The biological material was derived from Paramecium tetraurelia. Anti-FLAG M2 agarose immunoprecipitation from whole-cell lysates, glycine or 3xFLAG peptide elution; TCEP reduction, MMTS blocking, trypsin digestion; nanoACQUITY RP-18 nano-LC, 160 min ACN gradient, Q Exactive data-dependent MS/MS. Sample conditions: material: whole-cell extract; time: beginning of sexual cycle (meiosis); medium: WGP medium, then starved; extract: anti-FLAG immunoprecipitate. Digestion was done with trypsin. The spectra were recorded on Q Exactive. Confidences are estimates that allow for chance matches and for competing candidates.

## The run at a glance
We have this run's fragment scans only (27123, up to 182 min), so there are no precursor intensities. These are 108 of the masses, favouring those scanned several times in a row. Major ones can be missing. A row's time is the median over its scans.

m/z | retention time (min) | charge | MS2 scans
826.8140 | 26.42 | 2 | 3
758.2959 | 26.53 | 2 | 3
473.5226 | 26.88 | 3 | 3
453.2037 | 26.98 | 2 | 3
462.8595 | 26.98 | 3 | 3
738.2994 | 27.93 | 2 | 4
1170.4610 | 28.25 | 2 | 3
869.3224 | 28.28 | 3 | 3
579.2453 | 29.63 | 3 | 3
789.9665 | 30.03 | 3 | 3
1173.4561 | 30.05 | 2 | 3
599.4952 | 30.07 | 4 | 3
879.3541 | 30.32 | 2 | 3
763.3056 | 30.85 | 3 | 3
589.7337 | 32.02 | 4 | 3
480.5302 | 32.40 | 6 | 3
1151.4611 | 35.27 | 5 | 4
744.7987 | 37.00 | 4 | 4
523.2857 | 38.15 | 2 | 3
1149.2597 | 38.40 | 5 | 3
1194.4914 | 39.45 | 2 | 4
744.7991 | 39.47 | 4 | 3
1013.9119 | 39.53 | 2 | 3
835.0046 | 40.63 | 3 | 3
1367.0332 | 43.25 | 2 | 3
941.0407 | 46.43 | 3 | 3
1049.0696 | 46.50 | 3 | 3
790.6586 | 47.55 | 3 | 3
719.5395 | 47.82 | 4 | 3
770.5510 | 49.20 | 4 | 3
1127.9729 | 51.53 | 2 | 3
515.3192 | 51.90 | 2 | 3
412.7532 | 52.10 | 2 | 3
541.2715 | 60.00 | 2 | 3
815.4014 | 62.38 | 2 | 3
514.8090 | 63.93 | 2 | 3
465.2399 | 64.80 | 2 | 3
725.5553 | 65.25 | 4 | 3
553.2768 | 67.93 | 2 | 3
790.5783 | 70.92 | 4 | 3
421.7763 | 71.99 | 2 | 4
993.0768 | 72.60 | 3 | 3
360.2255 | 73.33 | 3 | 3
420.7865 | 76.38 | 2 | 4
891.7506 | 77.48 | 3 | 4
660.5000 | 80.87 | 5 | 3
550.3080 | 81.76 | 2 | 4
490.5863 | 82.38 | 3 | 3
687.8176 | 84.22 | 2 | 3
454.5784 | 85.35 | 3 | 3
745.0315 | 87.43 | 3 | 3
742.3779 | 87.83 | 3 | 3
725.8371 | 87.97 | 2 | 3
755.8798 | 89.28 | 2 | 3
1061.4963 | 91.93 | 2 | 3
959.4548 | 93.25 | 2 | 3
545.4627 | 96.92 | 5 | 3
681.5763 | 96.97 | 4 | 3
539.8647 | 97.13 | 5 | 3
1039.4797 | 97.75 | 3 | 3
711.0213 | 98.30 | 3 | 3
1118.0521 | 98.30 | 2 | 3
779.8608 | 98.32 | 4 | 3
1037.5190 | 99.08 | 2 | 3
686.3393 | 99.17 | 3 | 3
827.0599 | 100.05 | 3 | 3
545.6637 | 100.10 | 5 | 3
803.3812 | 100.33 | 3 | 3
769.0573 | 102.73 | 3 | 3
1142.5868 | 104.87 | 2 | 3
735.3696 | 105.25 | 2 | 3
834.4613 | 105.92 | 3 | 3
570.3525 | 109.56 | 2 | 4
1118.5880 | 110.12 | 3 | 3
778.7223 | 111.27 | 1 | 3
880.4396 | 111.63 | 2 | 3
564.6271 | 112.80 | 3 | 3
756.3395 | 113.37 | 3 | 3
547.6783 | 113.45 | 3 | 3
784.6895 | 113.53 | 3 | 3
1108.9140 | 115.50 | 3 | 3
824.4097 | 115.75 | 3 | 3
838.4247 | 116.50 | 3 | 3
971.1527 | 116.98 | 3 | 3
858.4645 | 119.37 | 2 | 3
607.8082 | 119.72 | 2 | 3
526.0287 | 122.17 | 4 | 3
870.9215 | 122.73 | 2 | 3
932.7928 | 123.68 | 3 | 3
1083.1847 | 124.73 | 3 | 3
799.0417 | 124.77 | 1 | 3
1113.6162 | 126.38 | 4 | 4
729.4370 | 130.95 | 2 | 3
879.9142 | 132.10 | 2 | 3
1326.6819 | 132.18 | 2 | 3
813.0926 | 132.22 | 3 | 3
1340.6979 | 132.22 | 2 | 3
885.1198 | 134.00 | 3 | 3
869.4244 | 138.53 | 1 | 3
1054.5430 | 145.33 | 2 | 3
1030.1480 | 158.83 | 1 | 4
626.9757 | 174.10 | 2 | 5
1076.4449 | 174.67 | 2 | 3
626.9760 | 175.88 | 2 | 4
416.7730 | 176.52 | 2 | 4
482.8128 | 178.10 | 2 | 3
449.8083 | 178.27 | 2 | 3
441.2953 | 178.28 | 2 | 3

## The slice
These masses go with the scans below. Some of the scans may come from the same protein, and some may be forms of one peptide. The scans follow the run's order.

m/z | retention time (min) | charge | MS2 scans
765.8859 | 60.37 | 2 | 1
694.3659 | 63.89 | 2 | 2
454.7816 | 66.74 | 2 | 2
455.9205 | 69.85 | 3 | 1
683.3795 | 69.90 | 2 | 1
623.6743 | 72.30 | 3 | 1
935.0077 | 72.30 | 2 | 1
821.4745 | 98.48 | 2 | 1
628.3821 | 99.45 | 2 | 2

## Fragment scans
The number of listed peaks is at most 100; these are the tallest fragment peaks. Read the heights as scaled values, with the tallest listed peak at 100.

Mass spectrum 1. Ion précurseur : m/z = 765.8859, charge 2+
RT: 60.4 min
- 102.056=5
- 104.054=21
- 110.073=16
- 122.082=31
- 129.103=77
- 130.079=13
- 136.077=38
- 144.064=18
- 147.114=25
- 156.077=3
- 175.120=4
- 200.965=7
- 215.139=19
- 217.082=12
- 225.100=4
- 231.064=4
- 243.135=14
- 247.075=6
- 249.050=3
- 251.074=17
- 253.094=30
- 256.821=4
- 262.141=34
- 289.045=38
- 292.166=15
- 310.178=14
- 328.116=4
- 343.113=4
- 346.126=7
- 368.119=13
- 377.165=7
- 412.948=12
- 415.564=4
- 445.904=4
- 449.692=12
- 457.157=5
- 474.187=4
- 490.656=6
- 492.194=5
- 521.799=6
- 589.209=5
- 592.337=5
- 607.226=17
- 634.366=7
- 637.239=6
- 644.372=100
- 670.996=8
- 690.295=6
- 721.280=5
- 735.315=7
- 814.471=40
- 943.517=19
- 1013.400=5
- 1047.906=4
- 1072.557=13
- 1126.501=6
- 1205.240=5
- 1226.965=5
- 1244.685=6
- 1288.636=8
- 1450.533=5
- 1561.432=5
Ion assignments: y1 (175.120), y6 (644.372), y8 (814.471), y9 (943.517), y10 (1072.557), y12 (1288.636), b2 (243.135), a2 (215.139), internal-ESE-H2O (328.116), internal-ESE (346.126), E immonium (102.056)
Potential peptides:
  LESEEEGIPSTAIR (90%)

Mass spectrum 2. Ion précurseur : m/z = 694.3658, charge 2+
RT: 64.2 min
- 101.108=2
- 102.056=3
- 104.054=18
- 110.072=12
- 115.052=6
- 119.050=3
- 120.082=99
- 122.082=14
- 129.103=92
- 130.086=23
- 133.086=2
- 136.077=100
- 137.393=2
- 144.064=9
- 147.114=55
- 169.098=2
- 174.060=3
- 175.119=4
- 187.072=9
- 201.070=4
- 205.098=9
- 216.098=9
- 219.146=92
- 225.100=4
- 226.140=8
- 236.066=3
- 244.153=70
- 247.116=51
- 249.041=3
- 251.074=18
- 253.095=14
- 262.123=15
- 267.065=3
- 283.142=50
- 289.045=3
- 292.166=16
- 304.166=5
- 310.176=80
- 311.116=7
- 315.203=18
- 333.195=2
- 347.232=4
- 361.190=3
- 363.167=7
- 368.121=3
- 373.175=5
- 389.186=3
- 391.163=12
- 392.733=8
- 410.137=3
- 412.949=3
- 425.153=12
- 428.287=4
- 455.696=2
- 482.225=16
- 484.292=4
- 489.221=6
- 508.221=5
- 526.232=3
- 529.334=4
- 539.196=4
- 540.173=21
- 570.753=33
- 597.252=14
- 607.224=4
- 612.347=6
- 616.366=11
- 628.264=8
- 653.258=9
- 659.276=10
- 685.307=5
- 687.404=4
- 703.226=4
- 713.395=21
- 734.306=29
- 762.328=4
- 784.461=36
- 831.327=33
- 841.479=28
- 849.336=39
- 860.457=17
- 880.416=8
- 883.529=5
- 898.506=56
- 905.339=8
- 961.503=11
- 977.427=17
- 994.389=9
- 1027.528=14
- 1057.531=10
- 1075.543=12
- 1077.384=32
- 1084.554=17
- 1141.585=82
Ion assignments: y1 (147.114), y3 (315.203), y4 (428.287), y5 (529.334), y6 (616.366), y7 (687.404), y8 (784.461), y8²⁺ (392.733), y9 (841.479), y10 (898.506), y12 (1084.554), y13 (1141.585), b3 (304.166), b4 (361.190), y1-H2O (129.103), y1-NH3 (130.086), a2 (219.146), a4 (333.195), internal-GGPA (283.142), internal-FGGE (391.163), K immonium (101.108), E immonium (102.056), F immonium (120.082)
Potential peptides:
  VFGGEGGPASTLAPK (99%)
Likely also present: YFNTFTGAHSLK, 2+, precursor 693.35. Ions: y3 (347.232), b4 (526.232), y6 (612.347), y7 (713.395), y8 (860.457)

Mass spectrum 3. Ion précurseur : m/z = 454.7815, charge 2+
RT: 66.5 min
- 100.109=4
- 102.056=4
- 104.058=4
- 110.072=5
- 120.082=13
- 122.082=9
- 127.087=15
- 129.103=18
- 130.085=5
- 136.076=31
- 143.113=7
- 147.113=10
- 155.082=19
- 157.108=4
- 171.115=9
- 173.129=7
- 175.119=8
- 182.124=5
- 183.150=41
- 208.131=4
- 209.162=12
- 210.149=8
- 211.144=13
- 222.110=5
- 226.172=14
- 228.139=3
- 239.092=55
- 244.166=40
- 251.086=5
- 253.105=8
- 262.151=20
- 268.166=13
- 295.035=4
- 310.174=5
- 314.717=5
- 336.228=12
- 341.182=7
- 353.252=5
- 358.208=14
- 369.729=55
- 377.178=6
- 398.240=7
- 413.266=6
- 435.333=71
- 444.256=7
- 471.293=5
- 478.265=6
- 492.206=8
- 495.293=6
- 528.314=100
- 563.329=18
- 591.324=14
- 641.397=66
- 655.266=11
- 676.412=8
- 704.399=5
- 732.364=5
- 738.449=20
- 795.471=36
Ion assignments: y1 (147.113), y2 (244.166), y3 (358.208), y4 (471.293), y5 (528.314), y6 (641.397), y7 (738.449), y7²⁺ (369.729), y8 (795.471), y8²⁺ (398.240), b2 (171.115), b3 (268.166), y1-H2O (129.103), y1-NH3 (130.085), y3-NH3 (341.182), internal-GP-CO (127.087), internal-GP (155.082), internal-PL-CO (183.150), internal-PL (211.144), internal-PLGLN (495.293)
Potential peptides:
  LGPLGLNPK (99%)

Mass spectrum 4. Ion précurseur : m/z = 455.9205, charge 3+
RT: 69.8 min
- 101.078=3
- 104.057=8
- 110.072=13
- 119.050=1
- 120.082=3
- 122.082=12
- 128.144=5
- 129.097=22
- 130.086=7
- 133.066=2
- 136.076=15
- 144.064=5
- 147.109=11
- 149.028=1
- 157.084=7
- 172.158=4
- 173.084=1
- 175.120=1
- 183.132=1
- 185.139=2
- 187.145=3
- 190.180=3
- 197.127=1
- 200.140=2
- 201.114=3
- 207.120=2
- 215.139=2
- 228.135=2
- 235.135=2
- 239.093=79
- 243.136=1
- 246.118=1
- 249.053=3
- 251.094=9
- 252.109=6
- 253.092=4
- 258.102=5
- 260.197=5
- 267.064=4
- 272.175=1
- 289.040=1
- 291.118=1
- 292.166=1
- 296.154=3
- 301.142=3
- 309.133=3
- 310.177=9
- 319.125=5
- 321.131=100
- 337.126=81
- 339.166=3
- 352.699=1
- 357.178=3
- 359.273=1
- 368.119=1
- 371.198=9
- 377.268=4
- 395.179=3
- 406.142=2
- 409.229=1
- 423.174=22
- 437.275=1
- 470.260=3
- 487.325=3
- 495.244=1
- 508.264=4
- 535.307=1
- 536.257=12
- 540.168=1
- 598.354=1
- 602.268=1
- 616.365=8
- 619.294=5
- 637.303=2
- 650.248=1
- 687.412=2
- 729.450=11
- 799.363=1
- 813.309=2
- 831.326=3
Ion assignments: y2 (260.197), y4 (487.325), y5 (616.365), y6 (729.450), b2 (252.109), b3 (309.133), b4 (423.174), b5 (536.257), b6 (637.303), y1-NH3 (130.086), y5-H2O (598.354), b3-H2O (291.118), b4-NH3 (406.142), b6-H2O (619.294), b9-H2O²⁺ (495.244), a4 (395.179), a5 (508.264), H immonium (110.072)
Potential peptides:
  HNGNLTLEQVIK (99%)

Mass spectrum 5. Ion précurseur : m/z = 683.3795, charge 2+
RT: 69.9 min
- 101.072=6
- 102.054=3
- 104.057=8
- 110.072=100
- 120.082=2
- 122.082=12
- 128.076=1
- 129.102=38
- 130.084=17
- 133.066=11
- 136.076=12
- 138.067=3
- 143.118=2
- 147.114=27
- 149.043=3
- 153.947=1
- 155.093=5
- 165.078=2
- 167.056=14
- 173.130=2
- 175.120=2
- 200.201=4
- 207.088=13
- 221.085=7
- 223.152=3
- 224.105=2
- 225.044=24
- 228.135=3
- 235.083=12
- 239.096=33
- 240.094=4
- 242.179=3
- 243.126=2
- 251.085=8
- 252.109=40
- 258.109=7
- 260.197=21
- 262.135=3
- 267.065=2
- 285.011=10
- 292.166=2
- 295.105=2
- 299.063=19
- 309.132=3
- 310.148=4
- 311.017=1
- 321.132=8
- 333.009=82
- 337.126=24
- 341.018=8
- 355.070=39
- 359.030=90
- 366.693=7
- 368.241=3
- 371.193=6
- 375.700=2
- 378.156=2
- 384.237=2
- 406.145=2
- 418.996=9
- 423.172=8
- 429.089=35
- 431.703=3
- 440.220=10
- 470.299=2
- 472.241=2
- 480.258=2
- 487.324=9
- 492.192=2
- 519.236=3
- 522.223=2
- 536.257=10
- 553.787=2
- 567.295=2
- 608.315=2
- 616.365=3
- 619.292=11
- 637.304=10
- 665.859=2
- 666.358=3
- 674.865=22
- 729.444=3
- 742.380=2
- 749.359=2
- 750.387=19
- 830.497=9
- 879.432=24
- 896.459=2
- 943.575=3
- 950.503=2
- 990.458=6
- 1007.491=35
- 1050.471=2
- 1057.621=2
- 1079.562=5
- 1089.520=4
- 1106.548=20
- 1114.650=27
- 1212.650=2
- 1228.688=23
Same neutral mass as scan 4, in a different charge state and at about the same time. Recurring here: that scan's b3, b4, b5, b6, y2, y4, y5 and y6.
Ion assignments: y1 (147.114), y2 (260.197), y4 (487.324), y5 (616.365), y6 (729.444), y7 (830.497), y8 (943.575), y9 (1057.621), y10 (1114.650), y11 (1228.688), b2 (252.109), b3 (309.132), b4 (423.172), b5 (536.257), b6 (637.304), b7 (750.387), b7²⁺ (375.700), b8 (879.432), b8²⁺ (440.220), b9 (1007.491), b10 (1106.548), b10²⁺ (553.787), y1-H2O (129.102), y4-NH3 (470.299), b2-NH3 (235.083), b4-NH3 (406.145), b5-NH3 (519.236), b6-H2O (619.292), b6-H2O²⁺ (310.148), b7-H2O²⁺ (366.693), b8-NH3²⁺ (431.703), b9-NH3 (990.458), b10-NH3 (1089.520), precursor-NH3²⁺ (674.865), internal-NL (228.135), internal-EQ (258.109), internal-LEQ (371.193), internal-TLEQ (472.241), Q immonium (101.072), E immonium (102.054), H immonium (110.072)
Potential peptides:
  HNGNLTLEQVIK (99%)

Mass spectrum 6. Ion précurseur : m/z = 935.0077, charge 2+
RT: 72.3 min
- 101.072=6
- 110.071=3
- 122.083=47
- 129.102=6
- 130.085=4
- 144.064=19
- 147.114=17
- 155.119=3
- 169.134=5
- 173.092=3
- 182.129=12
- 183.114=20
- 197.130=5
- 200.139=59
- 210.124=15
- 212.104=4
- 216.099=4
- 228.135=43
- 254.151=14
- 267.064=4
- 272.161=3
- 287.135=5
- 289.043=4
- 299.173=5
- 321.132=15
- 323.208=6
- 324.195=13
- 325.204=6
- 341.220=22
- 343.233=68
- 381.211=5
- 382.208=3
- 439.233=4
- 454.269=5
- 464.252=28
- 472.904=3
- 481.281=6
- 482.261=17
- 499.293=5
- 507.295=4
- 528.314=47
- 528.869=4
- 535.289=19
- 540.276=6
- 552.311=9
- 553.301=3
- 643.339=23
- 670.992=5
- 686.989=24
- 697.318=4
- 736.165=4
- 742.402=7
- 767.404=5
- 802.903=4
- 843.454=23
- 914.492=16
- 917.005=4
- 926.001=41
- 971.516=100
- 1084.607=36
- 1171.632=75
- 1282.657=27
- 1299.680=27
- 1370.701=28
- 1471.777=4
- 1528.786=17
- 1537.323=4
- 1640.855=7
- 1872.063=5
Ion assignments: y1 (147.114), y3 (343.233), y5 (528.314), y6 (643.339), y7 (742.402), y8 (843.454), y9 (914.492), y10 (971.516), y11 (1084.607), y12 (1171.632), y13 (1299.680), y14 (1370.701), y15 (1471.777), y16 (1528.786), b2 (228.135), b3 (341.220), b5 (499.293), y1-H2O (129.102), y1-NH3 (130.085), y4-NH3 (454.269), y13-NH3 (1282.657), b2-H2O (210.124), b3-H2O (323.208), b3-NH3 (324.195), b4-NH3 (381.211), b5-H2O (481.281), b5-NH3 (482.261), b6-H2O (552.311), b6-NH3 (553.301), b8-H2O (767.404), a1 (101.072), a2 (200.139), precursor-H2O²⁺ (926.001), internal-PV-CO (169.134), internal-TA (173.092), internal-PV (197.130), internal-QS (216.099), internal-LGT-H2O (254.151), internal-LGT (272.161), internal-AQS (287.135), internal-GQPV (382.208)
Potential peptides:
  QVLGTAQSLGATVDGQPVK (99%)

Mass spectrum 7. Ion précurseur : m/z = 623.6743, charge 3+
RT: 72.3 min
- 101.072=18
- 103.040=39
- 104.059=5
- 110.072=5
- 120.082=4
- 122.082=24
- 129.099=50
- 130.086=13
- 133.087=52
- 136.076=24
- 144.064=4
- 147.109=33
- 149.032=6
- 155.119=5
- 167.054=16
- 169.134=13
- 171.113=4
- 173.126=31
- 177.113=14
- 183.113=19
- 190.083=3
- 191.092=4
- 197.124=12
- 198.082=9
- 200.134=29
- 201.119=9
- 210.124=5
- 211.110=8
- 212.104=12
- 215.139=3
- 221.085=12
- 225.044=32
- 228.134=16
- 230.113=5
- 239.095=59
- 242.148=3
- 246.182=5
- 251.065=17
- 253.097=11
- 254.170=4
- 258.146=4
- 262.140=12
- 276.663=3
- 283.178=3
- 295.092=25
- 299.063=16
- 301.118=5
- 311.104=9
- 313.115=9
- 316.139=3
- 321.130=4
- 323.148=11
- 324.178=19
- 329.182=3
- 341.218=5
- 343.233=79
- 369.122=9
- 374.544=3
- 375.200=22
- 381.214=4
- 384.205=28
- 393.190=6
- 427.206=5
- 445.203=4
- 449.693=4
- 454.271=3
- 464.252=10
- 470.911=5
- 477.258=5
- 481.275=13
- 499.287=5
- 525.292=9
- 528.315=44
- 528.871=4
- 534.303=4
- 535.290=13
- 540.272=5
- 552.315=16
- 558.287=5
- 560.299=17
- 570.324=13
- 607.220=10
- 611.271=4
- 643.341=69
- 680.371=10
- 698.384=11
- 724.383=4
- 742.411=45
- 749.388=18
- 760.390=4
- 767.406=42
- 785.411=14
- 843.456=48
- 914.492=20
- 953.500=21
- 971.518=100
The same neutral mass as scan 6, in a different charge state and at about the same time. The peaks in common include that scan's b5, y3, y5, y6, y7, y8, y9 and y10.
Ion assignments: y2 (246.182), y3 (343.233), y5 (528.315), y6 (643.341), y7 (742.411), y8 (843.456), y9 (914.492), y10 (971.518), b2 (228.134), b3 (341.218), b5 (499.287), b6 (570.324), b7 (698.384), b8 (785.411), y1-NH3 (130.086), y4-NH3 (454.271), y10-H2O (953.500), y10-H2O²⁺ (477.258), b2-H2O (210.124), b2-NH3 (211.110), b4-NH3 (381.214), b5-H2O (481.275), b6-H2O (552.315), b7-H2O (680.371), b8-H2O (767.406), a1 (101.072), internal-LG (171.113), internal-GTA-H2O (212.104), internal-GTA (230.113), internal-LGA (242.148), internal-SLG (258.146), internal-QSL (329.182)
Potential peptides:
  QVLGTAQSLGATVDGQPVK (99%)

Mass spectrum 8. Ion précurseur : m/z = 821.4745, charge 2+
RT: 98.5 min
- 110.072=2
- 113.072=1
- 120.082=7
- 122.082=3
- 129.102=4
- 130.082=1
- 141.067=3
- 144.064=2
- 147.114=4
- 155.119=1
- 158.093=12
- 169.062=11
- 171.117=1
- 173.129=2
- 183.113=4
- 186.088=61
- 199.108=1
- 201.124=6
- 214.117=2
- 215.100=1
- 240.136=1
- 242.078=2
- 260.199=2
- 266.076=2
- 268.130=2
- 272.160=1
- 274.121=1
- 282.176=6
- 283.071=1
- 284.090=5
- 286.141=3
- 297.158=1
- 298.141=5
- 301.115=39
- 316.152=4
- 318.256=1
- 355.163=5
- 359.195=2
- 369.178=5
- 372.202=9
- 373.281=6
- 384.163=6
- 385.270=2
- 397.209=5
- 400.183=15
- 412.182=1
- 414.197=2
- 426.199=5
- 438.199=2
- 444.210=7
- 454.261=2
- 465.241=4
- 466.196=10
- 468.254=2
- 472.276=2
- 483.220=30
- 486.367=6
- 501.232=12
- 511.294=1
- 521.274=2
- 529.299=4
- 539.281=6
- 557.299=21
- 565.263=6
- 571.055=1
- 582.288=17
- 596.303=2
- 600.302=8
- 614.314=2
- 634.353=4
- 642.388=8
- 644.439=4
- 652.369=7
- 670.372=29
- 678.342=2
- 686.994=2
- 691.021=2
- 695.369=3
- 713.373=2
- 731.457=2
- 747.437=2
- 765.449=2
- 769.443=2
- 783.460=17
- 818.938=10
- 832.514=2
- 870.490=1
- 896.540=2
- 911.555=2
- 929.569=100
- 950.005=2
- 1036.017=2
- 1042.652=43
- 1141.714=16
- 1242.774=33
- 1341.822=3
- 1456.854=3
Ion assignments: y1 (147.114), y2 (260.199), y3 (373.281), y4 (486.367), y6 (644.439), y7 (731.457), y8 (832.514), y9 (929.569), y10 (1042.652), y11 (1141.714), y12 (1242.774), y13 (1341.822), y14 (1456.854), b2 (186.088), b3 (301.115), b4 (400.183), b5 (501.232), b6 (600.302), b7 (713.373), y1-H2O (129.102), y9-H2O (911.555), b2-NH3 (169.062), b3-NH3 (284.090), b5-H2O (483.220), b6-H2O (582.288), b7-H2O (695.369), a2 (158.093), internal-VT-CO (173.129), internal-VT-H2O (183.113), internal-PT (199.108), internal-VT (201.124), internal-SAL (272.160), internal-ADV (286.141), internal-DVT-H2O (298.141), internal-DVT (316.152), internal-SSAL (359.195), internal-PTSSA (444.210)
Potential peptides:
  NADVTVIPTSSALLIK (99%)

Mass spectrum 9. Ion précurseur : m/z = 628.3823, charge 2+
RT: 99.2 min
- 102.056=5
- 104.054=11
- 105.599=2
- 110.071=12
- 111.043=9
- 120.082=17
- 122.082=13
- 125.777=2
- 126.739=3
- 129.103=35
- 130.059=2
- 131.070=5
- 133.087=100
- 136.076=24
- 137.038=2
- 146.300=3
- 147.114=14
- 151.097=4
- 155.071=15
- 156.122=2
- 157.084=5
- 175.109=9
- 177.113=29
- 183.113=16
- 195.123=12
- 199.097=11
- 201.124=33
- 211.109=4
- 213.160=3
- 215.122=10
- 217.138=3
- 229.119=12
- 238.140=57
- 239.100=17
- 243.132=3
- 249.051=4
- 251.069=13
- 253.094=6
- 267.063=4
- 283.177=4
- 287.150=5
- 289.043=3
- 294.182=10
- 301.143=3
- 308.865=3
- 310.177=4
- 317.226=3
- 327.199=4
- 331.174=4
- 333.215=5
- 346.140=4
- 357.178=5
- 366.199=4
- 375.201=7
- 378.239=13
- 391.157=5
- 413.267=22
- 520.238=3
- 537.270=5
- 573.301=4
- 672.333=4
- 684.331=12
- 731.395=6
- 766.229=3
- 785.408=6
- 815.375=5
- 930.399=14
Ion assignments: no assignments
Potential peptides: unassigned

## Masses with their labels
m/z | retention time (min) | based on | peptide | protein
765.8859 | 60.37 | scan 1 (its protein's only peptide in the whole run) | LESEEEGIPSTAIR | Cell division control protein 2 homolog 1 (A0DCV3) (rests on one peptide)
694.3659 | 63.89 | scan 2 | VFGGEGGPASTLAPK | Chromosome undetermined scaffold_101, whole genome shotgun sequence (A0BE24)
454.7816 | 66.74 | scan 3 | LGPLGLNPK | Chromosome undetermined scaffold_101, whole genome shotgun sequence (A0BE24)
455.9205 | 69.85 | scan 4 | HNGNLTLEQVIK | Chromosome undetermined scaffold_101, whole genome shotgun sequence (A0BE24)
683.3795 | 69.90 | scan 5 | HNGNLTLEQVIK | Chromosome undetermined scaffold_101, whole genome shotgun sequence (A0BE24)
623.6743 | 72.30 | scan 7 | QVLGTAQSLGATVDGQPVK | Chromosome undetermined scaffold_101, whole genome shotgun sequence (A0BE24)
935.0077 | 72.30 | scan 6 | QVLGTAQSLGATVDGQPVK | Chromosome undetermined scaffold_101, whole genome shotgun sequence (A0BE24)
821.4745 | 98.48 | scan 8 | NADVTVIPTSSALLIK | Chromosome undetermined scaffold_101, whole genome shotgun sequence (A0BE24)
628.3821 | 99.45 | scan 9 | unlabelled | -

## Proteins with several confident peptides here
- Scans 2, 3, 4, 5, 6, 7 and 8: 5 peptides of Chromosome undetermined scaffold_101, whole genome shotgun sequence (GSPATT00007331001, A0BE24). These scans cover residues 17-40, 68-83, 100-111 and 131-149 of its 164 residues.